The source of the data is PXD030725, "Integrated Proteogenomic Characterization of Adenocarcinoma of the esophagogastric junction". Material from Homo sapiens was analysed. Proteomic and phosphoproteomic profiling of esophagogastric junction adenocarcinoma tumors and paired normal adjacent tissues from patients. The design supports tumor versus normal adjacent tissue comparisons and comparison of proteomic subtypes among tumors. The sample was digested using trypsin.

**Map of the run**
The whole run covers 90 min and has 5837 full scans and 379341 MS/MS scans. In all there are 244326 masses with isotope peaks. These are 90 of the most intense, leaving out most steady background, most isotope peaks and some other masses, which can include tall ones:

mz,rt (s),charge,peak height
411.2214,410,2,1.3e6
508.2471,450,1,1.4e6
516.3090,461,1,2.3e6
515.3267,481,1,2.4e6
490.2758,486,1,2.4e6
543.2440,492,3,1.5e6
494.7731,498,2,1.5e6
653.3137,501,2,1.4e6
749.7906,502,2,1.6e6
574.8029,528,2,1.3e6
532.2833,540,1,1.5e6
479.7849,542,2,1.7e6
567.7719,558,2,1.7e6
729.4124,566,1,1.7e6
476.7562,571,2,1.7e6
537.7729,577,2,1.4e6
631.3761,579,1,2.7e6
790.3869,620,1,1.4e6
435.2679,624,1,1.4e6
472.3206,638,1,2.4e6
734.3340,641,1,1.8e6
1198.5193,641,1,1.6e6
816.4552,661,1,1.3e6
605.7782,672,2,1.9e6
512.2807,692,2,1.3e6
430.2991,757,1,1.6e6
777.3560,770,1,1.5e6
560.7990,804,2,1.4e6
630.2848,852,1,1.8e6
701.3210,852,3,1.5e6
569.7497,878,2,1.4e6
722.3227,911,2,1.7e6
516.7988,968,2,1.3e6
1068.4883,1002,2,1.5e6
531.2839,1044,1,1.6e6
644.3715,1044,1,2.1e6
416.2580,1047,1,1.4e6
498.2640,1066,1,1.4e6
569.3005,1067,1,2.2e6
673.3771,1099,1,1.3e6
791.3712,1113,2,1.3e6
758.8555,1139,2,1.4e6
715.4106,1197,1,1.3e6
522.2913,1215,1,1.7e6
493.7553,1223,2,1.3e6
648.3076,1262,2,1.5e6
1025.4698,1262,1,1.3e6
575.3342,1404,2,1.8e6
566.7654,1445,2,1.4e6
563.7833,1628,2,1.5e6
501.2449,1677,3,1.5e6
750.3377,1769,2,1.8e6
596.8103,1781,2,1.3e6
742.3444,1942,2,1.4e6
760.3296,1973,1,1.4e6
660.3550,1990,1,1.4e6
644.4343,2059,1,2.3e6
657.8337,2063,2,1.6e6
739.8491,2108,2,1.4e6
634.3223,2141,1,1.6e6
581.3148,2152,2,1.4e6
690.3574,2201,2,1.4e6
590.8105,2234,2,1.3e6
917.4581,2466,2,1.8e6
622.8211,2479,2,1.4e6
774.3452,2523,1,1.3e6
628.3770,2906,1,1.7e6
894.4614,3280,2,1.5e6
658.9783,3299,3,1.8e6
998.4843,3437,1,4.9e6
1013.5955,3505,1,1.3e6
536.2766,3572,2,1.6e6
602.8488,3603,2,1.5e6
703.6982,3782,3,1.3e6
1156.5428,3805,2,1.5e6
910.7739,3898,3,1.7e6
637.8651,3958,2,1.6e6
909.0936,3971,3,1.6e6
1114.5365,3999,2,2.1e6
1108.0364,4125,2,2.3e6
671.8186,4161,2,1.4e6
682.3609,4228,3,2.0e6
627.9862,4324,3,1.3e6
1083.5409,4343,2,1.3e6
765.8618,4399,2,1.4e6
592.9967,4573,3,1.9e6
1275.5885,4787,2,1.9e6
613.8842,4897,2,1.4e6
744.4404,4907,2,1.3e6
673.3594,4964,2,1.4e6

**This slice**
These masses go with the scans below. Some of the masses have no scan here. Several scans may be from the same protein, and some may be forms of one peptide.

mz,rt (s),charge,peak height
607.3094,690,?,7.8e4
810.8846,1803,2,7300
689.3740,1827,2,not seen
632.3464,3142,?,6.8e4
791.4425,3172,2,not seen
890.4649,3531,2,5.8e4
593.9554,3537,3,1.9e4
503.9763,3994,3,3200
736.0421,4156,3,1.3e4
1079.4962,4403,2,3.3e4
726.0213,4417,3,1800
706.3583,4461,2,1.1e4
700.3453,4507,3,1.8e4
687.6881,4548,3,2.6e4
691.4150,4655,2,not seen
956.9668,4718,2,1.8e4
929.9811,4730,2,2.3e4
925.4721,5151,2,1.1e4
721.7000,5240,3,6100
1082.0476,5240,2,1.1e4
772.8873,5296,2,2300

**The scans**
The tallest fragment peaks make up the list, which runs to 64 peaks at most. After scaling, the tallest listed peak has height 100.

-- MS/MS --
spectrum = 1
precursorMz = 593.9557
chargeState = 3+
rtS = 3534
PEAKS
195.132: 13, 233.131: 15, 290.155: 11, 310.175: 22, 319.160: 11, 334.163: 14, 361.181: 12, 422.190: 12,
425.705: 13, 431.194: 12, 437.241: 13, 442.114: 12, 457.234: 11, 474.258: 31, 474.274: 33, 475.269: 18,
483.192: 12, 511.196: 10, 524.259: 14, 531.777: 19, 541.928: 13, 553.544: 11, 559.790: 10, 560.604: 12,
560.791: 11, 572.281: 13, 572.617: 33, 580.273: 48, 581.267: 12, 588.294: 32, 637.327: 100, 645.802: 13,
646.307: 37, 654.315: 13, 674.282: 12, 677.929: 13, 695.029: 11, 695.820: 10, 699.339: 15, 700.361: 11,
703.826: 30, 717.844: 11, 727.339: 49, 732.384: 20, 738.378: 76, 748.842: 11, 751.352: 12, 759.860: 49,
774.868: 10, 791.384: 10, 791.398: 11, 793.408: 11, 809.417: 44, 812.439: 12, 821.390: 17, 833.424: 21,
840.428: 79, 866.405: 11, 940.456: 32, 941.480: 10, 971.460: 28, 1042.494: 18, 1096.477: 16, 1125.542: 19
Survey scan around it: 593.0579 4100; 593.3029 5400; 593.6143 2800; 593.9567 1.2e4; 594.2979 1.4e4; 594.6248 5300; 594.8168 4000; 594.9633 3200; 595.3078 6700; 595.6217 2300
Peak identities:
mz,ion
361.181,y3
474.274,y4
637.327,y5
738.378,y6
809.417,y7
940.456,y8
791.384,y13++
233.131,b4++
580.273,b5
727.339,b6
840.428,b7
971.460,b8
1042.494,b9
572.281,b10++
457.234,y4-NH3
791.398,y7-H2O
717.844,y12-H2O++
310.175,b3-H2O
1125.542,b10-H2O
588.294,p-NH3+++
Likeliest peptide: VVEHDFIMATYLADR (confidence 99%)

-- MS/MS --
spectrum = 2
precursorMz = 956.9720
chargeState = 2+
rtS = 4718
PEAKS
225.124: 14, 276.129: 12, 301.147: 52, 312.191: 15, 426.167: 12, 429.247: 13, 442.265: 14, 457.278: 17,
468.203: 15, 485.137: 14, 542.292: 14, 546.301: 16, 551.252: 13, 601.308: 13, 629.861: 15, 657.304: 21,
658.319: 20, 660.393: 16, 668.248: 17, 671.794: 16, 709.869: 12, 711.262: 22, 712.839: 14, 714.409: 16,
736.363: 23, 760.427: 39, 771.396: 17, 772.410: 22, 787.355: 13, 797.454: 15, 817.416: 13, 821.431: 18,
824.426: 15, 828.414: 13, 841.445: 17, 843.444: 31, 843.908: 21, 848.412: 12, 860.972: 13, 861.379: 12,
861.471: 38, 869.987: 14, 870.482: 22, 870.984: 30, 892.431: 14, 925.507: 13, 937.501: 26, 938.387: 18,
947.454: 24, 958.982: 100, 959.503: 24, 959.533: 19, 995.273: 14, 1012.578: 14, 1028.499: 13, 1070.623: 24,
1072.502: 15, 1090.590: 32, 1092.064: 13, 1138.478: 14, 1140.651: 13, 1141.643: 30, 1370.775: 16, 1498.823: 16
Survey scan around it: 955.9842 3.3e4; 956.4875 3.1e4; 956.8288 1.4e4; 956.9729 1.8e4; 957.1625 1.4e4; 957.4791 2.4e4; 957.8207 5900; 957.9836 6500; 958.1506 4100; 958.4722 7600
Peak identities:
mz,ion
546.301,y5
760.427,y7
861.471,y8
709.869,y13++
892.431,y16++
711.262,b6
Likeliest peptide: EFSMTDIDLTTLNISGR (confidence 90%)

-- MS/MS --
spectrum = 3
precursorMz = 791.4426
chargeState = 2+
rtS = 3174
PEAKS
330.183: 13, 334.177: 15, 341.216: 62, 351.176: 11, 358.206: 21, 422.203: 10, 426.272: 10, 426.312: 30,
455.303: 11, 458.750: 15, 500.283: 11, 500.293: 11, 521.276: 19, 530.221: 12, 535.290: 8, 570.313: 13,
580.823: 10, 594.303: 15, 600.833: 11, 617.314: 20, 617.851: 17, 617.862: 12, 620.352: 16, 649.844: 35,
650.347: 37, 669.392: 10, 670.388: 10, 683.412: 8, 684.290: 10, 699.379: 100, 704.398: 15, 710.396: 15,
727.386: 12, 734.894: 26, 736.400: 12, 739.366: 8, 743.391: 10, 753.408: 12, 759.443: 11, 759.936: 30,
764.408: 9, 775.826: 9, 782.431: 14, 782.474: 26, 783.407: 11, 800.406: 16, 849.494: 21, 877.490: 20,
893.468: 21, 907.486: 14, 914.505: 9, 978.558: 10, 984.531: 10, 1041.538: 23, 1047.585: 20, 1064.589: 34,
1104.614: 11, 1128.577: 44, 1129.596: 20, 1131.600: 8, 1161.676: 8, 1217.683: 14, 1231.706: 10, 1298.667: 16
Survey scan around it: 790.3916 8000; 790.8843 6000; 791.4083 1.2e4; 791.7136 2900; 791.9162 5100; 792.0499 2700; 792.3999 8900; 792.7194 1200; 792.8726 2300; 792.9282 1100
Peak identities:
mz,ion
422.203,y4
535.290,y5
800.406,y7
984.531,y9
1041.538,y10
521.276,y10++
1128.577,y11
1298.667,y13
649.844,y13++
699.379,y14++
734.894,y15++
341.216,b4
669.392,b8
782.474,b9
1047.585,b11
1231.706,b13
358.206,y4-CH4SO
849.494,y8-CH4SO
759.443,p-CH4SO++
782.431,p-H2O++
650.347,y13++ isotope
Likeliest peptide: IAVGISGAIQHLAGM[Oxidation]K (confidence 99%)

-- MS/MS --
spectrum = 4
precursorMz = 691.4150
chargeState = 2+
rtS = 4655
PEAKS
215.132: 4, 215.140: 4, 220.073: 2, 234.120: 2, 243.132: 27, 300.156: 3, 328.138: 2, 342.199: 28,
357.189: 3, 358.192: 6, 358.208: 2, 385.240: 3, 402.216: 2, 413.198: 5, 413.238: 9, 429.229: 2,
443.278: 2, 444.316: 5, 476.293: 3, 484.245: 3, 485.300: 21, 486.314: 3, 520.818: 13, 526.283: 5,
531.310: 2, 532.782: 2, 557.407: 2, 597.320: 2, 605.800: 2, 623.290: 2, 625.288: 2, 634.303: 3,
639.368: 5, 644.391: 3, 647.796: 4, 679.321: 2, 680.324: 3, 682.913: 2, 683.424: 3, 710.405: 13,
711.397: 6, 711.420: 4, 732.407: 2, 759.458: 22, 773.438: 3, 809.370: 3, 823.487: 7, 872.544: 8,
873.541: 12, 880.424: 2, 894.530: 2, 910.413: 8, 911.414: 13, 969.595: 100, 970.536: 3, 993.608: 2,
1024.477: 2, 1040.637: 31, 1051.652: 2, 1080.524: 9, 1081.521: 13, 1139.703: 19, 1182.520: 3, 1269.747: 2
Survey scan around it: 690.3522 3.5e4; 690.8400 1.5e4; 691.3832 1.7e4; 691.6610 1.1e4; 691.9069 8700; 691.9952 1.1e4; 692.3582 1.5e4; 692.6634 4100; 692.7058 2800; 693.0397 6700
Peak identities:
mz,ion
444.316,y4
557.407,y5
759.458,y7
872.544,y8
969.595,y9
485.300,y9++
1040.637,y10
520.818,y10++
1139.703,y11
243.132,b2
342.199,b3
413.238,b4
710.405,b7
476.293,y9-H2O++
215.140,a2
385.240,a4
682.913,p-NH3++
300.156,int(EVA)
413.198,int(PISD)
526.283,int(PISDI)
639.368,int(PISDII)
Likeliest peptide: LEVAPISDIIAIK (confidence 99%)

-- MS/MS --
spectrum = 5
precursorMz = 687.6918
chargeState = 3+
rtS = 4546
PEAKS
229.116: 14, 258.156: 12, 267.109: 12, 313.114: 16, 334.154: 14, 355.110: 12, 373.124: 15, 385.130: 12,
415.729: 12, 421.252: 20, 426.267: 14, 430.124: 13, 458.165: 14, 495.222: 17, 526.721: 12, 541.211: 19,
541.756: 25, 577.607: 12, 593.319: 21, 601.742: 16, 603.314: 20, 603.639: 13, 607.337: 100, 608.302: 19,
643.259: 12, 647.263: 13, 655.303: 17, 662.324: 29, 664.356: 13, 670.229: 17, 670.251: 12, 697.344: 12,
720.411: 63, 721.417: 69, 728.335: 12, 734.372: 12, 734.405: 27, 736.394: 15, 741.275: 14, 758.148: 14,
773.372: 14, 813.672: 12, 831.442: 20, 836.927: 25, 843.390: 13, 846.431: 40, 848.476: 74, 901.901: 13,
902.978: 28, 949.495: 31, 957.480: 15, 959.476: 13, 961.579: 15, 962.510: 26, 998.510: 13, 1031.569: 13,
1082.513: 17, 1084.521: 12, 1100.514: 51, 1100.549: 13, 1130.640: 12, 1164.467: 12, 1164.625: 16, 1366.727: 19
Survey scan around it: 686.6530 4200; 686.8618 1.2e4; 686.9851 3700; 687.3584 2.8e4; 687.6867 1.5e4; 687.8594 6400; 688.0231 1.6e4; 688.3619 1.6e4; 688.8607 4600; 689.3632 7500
Peak identities:
mz,ion
421.252,y3
607.337,y4
720.411,y5
848.476,y6
961.579,y7
1100.514,b11
831.442,y6-NH3
1031.569,y8-NH3
836.927,y14-H2O++
1082.513,b11-H2O
541.756,b11-H2O++
662.324,b13-H2O++
Likeliest peptide: SGLLTSHTTDSLQLWFVR (confidence 90%)

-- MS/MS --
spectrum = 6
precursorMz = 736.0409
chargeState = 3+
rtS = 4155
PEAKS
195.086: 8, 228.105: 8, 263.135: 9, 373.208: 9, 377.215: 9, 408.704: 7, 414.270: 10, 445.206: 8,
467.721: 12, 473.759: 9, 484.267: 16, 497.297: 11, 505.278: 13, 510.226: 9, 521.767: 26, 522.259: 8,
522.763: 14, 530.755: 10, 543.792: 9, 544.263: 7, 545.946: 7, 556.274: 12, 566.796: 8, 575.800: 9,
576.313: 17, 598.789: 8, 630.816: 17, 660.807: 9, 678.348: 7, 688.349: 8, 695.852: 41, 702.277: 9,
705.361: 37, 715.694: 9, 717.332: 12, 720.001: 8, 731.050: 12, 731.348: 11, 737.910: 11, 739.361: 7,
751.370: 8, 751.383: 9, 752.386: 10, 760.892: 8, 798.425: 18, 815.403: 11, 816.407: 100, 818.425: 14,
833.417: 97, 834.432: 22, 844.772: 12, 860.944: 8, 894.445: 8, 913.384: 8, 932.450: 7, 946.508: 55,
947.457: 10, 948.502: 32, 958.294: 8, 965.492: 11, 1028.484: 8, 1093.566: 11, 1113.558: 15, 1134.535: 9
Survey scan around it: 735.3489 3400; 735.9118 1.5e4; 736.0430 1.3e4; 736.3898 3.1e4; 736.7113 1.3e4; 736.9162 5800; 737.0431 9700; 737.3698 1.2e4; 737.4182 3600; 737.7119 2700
Peak identities:
mz,ion
377.215,y3
505.278,y4
576.313,y5
705.361,y6
833.417,y7
946.508,y8
473.759,y8++
1093.566,y9
695.852,y12++
739.361,y13++
932.450,y17++
521.767,b10++
1113.558,b11
630.816,b12++
751.383,b14++
815.403,y7-H2O
816.407,y7-NH3
408.704,y7-NH3++
798.425,b8-H2O
678.348,b13-H2O++
445.206,int(PEAF)
Likeliest peptide: TLKPGTMSPEAFLQEAQVMK (confidence 99%)

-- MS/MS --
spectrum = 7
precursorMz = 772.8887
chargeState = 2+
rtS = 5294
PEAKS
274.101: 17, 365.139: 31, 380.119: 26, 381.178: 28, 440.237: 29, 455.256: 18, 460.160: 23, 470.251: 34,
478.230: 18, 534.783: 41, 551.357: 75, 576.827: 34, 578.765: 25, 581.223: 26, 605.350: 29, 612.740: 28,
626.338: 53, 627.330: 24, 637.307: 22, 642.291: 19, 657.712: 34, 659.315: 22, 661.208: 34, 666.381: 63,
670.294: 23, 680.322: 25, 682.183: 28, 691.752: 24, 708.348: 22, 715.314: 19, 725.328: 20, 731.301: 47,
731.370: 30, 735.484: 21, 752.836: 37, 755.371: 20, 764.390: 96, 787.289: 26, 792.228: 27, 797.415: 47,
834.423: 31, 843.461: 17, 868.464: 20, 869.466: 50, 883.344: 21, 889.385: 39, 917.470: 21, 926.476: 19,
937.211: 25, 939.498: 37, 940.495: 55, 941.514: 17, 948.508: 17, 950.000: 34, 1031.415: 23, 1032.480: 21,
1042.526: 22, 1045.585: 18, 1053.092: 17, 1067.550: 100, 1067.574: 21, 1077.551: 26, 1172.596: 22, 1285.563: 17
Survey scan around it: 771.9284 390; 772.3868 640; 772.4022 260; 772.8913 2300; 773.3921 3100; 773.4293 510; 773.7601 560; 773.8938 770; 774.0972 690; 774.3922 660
Peak identities:
mz,ion
478.230,y5
551.357,b5
666.381,b6
797.415,b7
868.464,b8
939.498,b9
1067.550,b10
659.315,y7-H2O
764.390,p-NH3++
Likeliest peptide: LPQLVDMAAQIASGM (confidence 85%)

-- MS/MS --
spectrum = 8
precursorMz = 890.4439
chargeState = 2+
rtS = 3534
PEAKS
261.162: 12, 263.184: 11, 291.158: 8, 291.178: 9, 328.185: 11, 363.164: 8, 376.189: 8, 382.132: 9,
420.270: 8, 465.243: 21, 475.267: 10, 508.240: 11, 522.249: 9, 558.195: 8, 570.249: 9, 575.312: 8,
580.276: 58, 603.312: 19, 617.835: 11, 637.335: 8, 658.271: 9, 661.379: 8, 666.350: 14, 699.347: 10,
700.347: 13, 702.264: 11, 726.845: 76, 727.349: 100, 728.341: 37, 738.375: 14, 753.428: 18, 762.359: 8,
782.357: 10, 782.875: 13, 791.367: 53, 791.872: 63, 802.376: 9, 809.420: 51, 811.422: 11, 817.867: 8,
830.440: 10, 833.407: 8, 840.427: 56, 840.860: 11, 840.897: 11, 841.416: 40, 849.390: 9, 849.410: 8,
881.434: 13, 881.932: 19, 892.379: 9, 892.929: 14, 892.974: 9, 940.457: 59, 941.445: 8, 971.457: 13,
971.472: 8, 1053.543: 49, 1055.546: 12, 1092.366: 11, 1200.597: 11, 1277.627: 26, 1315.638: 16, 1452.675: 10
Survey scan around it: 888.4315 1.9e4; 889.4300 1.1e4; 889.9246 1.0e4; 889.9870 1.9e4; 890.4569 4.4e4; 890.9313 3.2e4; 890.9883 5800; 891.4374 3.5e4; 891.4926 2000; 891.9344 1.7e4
Same neutral mass as scan 1, in a different charge state and at about the same time. The peaks in common include scan 1's b6, b7, b8, y5, y6, y7, y8 and y13++.
Peak identities:
mz,ion
637.335,y5
738.375,y6
809.420,y7
940.457,y8
1053.543,y9
1200.597,y10
1315.638,y11
1452.675,y12
726.845,y12++
791.367,y13++
840.897,y14++
328.185,b3
465.243,b4
580.276,b5
727.349,b6
840.427,b7
971.472,b8
782.357,y13-H2O++
699.347,a6
881.434,p-H2O++
881.932,p-NH3++
261.162,int(FI)
376.189,int(DFI)
791.872,y13++ isotope
Likeliest peptide: VVEHDFIMATYLADR (confidence 99%)

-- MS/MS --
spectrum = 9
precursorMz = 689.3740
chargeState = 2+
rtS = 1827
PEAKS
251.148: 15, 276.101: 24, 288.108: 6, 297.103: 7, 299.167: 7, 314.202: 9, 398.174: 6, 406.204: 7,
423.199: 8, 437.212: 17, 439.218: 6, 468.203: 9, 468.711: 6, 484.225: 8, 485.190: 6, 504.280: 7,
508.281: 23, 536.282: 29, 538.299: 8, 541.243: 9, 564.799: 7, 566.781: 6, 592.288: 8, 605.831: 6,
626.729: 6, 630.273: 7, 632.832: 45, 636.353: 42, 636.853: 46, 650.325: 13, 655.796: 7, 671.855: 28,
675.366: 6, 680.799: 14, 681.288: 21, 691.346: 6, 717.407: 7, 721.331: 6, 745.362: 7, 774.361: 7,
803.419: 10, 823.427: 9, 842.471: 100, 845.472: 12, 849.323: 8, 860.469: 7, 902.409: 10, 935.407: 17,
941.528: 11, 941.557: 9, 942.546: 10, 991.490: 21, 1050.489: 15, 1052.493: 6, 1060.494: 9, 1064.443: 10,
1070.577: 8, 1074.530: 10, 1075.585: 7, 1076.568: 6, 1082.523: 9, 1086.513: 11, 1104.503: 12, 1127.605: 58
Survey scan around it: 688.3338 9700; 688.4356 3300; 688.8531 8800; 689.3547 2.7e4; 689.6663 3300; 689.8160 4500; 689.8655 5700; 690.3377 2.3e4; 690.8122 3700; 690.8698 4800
Peak identities:
mz,ion
504.280,y4
842.471,y7
941.528,y8
1070.577,y9
1127.605,y10
632.832,y11++
251.148,b2
437.212,b4
536.282,b5
423.199,int(HGEV)
Likeliest peptide: LHGEVPQIEVTR (confidence 99%)

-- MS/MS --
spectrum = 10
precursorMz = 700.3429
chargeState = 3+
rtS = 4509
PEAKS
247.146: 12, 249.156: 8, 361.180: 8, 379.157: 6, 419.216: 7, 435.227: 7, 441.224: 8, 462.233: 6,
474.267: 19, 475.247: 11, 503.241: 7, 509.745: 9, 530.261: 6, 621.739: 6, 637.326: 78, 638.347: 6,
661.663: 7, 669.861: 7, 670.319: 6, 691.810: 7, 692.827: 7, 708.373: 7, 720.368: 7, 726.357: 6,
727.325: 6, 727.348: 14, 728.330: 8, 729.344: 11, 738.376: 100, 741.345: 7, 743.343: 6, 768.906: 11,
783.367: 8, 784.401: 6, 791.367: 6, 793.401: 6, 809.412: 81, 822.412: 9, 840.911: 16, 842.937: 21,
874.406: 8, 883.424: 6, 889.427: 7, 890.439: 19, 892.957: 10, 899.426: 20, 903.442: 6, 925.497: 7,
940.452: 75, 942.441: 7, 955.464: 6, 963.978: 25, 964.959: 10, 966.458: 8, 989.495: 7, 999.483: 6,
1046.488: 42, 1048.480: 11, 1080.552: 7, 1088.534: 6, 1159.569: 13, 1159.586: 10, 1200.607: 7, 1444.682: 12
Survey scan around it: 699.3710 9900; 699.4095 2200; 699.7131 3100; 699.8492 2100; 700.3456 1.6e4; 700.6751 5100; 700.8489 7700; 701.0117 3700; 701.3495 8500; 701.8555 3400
Against scan 8, the neutral mass is about 319.13 Da heavier. The peaks in common include that scan's y5, y6, y7, y8, y10, y13++ and y14++. Shifted by that mass: that scan's b5 to 899.426 (b8 here), b6 to 1046.488 (b9 here), b7 to 1159.586 (b10 here).
Peak identities:
mz,ion
361.180,y3
474.267,y4
637.326,y5
738.376,y6
809.412,y7
940.452,y8
1200.607,y10
791.367,y13++
840.911,y14++
890.439,y15++
963.978,y16++
999.483,y17++
784.401,b7
899.426,b8
1046.488,b9
1159.586,b10
720.368,y6-H2O
955.464,y16-NH3++
1444.682,b13-H2O
247.146,int(FV)
Likeliest peptide: TAFVVEHDFIMATYLADR (confidence 99%)

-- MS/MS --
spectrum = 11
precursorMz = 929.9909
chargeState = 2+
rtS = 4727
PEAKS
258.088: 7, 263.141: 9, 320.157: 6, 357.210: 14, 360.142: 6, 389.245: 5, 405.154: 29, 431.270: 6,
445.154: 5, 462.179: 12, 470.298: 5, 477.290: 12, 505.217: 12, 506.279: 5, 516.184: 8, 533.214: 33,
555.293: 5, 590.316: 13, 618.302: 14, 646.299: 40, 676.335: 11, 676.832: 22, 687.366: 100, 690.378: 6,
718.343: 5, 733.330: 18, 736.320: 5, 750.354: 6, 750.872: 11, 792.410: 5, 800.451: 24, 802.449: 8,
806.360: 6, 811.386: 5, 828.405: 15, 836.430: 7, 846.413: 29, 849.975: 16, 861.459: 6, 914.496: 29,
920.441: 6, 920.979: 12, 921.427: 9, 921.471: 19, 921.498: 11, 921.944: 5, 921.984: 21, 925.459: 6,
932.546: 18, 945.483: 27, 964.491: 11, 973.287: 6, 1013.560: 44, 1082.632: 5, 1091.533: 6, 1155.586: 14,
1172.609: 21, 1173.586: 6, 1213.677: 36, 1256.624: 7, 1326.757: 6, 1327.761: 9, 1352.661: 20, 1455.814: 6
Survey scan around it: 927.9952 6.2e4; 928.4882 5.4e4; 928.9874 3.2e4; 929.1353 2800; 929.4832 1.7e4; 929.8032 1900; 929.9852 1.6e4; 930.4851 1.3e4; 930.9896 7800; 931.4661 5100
Peak identities:
mz,ion
590.316,y5
687.366,y6
800.451,y7
914.496,y8
1013.560,y9
1213.677,y11
1326.757,y12
849.975,y16++
258.088,b2
405.154,b3
462.179,b4
533.214,b5
646.299,b6
733.330,b7
846.413,b8
945.483,b9
1172.609,b11
828.405,b8-H2O
1155.586,b11-NH3
618.302,a6
920.979,p-H2O++
921.471,p-NH3++
1327.761,y12 isotope
Likeliest peptide: C[Carbamidomethyl]PFGALSIVNLPSNLEK (confidence 99%)

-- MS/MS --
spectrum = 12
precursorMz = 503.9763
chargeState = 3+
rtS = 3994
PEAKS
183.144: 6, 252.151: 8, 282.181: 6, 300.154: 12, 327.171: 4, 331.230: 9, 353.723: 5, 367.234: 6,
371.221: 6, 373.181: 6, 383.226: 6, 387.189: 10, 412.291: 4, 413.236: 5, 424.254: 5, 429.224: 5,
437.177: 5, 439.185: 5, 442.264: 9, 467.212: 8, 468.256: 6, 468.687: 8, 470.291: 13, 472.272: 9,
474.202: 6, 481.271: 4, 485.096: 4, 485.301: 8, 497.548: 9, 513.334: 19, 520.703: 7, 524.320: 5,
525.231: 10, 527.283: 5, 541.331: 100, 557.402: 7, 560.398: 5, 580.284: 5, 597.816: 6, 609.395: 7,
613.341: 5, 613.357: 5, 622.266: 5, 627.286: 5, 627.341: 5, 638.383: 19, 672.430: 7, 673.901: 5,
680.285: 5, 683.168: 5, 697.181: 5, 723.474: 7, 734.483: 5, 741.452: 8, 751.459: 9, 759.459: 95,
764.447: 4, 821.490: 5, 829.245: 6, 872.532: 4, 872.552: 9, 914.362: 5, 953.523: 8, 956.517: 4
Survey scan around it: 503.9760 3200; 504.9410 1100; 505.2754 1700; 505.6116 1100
Relative to scan 4, this peptide measures about 128.09 Da heavier. Recurring here: scan 4's y5, y7, y8 and y9++. Moved by the same mass: scan 4's b2 to 371.221 (b3 here), b3 to 470.291 (b4 here), b4 to 541.331 (b5 here).
Peak identities:
mz,ion
331.230,y3
557.402,y5
672.430,y6
759.459,y7
872.552,y8
485.301,y9++
371.221,b3
470.291,b4
541.331,b5
638.383,b6
751.459,b7
953.523,b9
741.452,y7-H2O
367.234,b7-H2O++
821.490,b8-NH3
468.256,b9-H2O++
673.901,b13-NH3++
513.334,a5
723.474,a7
282.181,int(API)
300.154,int(EVA)
413.236,int(LEVA)
Likeliest peptide: KLEVAPISDIIAIK (confidence 99%)

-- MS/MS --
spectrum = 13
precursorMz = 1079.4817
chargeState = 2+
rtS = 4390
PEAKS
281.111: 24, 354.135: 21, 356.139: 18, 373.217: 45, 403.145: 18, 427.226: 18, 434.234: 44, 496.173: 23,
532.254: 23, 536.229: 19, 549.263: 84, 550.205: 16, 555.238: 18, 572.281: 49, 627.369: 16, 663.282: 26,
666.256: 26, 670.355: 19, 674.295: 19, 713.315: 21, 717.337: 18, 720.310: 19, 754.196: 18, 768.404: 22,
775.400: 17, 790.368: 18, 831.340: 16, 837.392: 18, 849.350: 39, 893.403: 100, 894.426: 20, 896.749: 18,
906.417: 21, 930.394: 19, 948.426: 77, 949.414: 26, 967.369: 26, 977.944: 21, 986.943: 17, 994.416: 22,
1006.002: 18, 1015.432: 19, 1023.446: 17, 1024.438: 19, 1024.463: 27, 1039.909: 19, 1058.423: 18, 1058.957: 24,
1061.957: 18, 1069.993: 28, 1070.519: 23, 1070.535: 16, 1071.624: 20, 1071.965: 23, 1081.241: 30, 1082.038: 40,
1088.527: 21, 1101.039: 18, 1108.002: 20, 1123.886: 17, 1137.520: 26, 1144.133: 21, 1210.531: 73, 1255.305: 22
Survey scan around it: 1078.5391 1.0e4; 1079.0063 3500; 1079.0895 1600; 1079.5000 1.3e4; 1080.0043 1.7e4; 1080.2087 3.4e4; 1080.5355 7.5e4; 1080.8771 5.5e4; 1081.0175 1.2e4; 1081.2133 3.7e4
Peak identities:
mz,ion
434.234,y4
549.263,y5
893.403,y8
1024.463,y9
1210.531,y10
930.394,y16++
994.416,y17++
663.282,b6
720.310,b7
849.350,b8
948.426,b9
717.337,y6-H2O
831.340,b8-H2O
Likeliest peptide: LGQGC[Carbamidomethyl]FGEVWMGTWN[Deamidated]GTTR (confidence 99%)

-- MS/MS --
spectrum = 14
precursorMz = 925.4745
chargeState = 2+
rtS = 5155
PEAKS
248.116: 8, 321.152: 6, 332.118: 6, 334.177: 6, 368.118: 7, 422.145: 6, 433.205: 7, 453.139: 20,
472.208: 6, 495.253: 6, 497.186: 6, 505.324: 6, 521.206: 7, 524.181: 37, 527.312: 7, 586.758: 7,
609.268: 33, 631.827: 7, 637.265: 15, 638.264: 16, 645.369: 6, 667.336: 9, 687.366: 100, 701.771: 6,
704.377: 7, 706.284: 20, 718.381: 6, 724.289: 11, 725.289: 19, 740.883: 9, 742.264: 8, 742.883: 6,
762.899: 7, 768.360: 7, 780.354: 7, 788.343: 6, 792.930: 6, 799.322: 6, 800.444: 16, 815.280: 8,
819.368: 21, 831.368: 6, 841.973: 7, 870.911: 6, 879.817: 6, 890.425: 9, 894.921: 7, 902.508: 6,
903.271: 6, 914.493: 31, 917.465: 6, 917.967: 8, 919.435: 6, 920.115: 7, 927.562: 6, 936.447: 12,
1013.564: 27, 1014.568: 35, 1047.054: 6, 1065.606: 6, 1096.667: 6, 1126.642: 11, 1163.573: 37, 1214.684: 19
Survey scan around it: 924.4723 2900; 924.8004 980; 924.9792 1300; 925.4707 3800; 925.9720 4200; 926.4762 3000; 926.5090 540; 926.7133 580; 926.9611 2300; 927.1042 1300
Relative to scan 11, the neutral mass is about 9.03 Da lighter. Shared peaks include that scan's y6, y7, y8 and y9. Shifted by that mass: that scan's b4 to 453.139, b5 to 524.181, b6 to 637.265, b7 to 724.289, b9 to 936.447.
Peak identities:
mz,ion
687.366,y6
800.444,y7
914.493,y8
1013.564,y9
1126.642,y10
453.139,b4
524.181,b5
637.265,b6
724.289,b7
936.447,b9
1163.573,b11
792.930,y15-NH3++
706.284,b7-H2O
819.368,b8-H2O
609.268,a6
Likeliest peptide: C[Trioxidation]PFGALSIVNLPSNLEK (confidence 85%)

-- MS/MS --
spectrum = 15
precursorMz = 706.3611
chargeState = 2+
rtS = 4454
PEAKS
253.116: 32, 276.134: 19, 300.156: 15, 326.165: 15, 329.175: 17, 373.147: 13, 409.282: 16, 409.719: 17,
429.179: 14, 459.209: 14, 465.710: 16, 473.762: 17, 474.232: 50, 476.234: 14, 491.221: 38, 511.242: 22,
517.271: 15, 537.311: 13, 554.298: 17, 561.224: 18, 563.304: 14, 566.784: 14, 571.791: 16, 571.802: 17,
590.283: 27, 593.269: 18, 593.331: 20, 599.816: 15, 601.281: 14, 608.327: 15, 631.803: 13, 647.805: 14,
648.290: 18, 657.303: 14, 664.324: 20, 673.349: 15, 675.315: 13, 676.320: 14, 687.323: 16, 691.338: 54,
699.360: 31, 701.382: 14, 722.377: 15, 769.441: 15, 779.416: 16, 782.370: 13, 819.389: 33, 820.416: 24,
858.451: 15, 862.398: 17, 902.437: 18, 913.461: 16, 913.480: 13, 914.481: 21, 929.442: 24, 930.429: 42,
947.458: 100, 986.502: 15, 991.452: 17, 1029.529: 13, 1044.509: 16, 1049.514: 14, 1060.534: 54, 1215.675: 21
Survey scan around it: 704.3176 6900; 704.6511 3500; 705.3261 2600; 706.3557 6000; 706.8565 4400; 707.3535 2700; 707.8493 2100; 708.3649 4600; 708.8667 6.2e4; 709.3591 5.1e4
Peak identities:
mz,ion
253.116,y2
593.331,y5
491.221,b4
691.338,b6
819.389,b7
947.458,b8
1060.534,b9
561.224,b5-NH3
929.442,b8-H2O
930.429,b8-NH3
Likeliest peptide: TQFNSLQQLVAY (confidence 99%)

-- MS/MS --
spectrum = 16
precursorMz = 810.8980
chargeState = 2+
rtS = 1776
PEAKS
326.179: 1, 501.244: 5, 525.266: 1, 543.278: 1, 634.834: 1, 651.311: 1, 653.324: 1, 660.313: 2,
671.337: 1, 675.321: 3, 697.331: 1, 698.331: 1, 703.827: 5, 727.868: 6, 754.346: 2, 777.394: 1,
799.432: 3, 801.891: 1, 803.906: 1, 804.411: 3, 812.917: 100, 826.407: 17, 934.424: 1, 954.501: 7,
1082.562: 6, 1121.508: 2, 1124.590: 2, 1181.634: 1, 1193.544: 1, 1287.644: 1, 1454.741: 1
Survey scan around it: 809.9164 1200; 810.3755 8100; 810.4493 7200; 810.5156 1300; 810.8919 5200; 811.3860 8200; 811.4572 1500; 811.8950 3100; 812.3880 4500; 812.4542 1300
Peak identities:
mz,ion
675.321,y5
934.424,y7
1193.544,y10
697.331,y12++
754.346,y13++
801.891,p-H2O++
Likeliest peptide: INVTSTAC[Carbamidomethyl]VHEFSR (confidence 90%)

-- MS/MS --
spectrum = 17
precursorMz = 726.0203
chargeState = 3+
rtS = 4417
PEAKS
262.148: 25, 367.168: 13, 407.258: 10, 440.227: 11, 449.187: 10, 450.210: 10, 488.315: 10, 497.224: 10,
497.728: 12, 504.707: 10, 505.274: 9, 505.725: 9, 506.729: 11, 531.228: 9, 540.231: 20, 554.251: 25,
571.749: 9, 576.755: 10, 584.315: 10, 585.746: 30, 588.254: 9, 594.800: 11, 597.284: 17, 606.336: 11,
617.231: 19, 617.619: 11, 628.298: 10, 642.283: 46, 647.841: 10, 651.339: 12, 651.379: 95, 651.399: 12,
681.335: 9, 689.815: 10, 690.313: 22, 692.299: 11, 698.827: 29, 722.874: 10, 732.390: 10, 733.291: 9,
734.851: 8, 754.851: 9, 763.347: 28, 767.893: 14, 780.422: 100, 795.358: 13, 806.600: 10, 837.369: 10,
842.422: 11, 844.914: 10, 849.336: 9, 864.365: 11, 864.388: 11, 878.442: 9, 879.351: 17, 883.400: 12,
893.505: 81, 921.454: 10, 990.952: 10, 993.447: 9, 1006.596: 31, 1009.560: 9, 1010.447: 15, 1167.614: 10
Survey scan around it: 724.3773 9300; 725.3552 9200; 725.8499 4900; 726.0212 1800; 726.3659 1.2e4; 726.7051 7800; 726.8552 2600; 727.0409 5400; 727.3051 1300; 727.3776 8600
Peak identities:
mz,ion
262.148,y2
488.315,y4
651.379,y5
780.422,y6
893.505,y7
1006.596,y8
647.841,y10++
554.251,b5
795.358,b8
1010.447,b10
505.725,b10++
585.746,b11++
642.283,b12++
698.827,b13++
763.347,b14++
690.313,b7-H2O
864.388,b9-H2O
689.815,b13-H2O++
617.231,int(PGSSQC[Carbamidomethyl])
Likeliest peptide: ISHESPGSSQC[Carbamidomethyl]LLEYLLSR (confidence 99%)

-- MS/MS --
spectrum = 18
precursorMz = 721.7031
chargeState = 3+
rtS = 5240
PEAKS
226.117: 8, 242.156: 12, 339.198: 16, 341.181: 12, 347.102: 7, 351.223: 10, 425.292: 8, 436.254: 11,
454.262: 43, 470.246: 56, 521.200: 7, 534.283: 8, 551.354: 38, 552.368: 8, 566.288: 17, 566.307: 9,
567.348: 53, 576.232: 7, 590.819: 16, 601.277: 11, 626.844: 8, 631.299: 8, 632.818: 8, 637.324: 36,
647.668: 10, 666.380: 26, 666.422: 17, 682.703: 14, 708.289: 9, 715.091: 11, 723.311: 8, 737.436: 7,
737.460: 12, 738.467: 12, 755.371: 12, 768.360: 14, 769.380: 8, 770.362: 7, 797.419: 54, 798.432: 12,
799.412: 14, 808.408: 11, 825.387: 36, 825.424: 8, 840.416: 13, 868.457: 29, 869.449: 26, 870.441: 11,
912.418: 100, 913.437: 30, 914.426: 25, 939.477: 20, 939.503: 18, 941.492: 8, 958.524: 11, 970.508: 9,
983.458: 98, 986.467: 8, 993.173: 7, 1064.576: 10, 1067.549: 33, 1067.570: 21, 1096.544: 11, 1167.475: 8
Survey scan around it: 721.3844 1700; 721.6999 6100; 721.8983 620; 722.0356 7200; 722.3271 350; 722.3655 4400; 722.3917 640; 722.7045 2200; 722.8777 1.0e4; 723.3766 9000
Compared with scan 7, the neutral mass is about 618.32 Da heavier. The peaks in common include scan 7's b5, b6, b7, b8, b9 and b10. Moved by the same mass: that scan's y5 to 1096.544 (y10 here).
Peak identities:
mz,ion
566.288,y4
637.324,y5
768.360,y6
825.387,y7
912.418,y8
983.458,y9
1096.544,y10
339.198,b3
551.354,b5
666.380,b6
797.419,b7
868.457,b8
939.503,b9
1067.549,b10
226.117,int(PQ)
Likeliest peptide: LPQLVDMAAQIASGMAYVER (confidence 98%)

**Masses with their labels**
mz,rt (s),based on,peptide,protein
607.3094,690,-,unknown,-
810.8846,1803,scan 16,INVTSTAC[Carbamidomethyl]VHEFSR,RELCH
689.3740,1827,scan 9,LHGEVPQIEVTR,RELCH
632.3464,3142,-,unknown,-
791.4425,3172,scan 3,IAVGISGAIQHLAGM[Oxidation]K,ETFA
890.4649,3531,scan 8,VVEHDFIMATYLADR,ABCE1
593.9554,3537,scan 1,VVEHDFIMATYLADR,ABCE1
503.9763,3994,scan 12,KLEVAPISDIIAIK,ETFA
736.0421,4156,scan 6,TLKPGTMSPEAFLQEAQVMK,SRC
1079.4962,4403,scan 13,LGQGC[Carbamidomethyl]FGEVWMGTWN[Deamidated]GTTR,SRC
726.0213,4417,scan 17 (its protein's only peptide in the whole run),ISHESPGSSQC[Carbamidomethyl]LLEYLLSR,TEPSIN (rests on one peptide)
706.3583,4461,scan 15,TQFNSLQQLVAY,SRC
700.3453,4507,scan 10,TAFVVEHDFIMATYLADR,ABCE1
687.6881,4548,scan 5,SGLLTSHTTDSLQLWFVR,TRAPPC12
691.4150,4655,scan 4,LEVAPISDIIAIK,ETFA
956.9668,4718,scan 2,EFSMTDIDLTTLNISGR,GABPA
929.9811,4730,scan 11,C[Carbamidomethyl]PFGALSIVNLPSNLEK,ABCE1
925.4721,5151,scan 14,C[Trioxidation]PFGALSIVNLPSNLEK,ABCE1
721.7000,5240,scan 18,LPQLVDMAAQIASGMAYVER,SRC
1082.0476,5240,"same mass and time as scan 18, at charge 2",LPQLVDMAAQIASGMAYVER,SRC
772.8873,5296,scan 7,LPQLVDMAAQIASGM,SRC

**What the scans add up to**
- Scans 1, 8, 10, 11 and 14: 3 peptides of ATP-binding cassette sub-family E member 1 (ABCE1, P61221). These scans cover residues 65-81 and 514-531 of its 599 residues.
- Scans 3, 4 and 12: 3 peptides of Electron transfer flavoprotein subunit alpha, mitochondrial (ETFA, P13804). These scans cover residues 126-139 and 276-291 of its 333 residues.
- Scans 6, 7, 13, 15 and 18: 5 peptides of Proto-oncogene tyrosine-protein kinase Src (SRC, P12931). These scans cover residues 221-232, 276-294, 299-318 and 363-382 of its 536 residues.
- Scans 9 and 16: 2 peptides of RAB11-binding protein RELCH (RELCH, Q9P260). These scans cover residues 775-786 and 847-860 of its 1216 residues.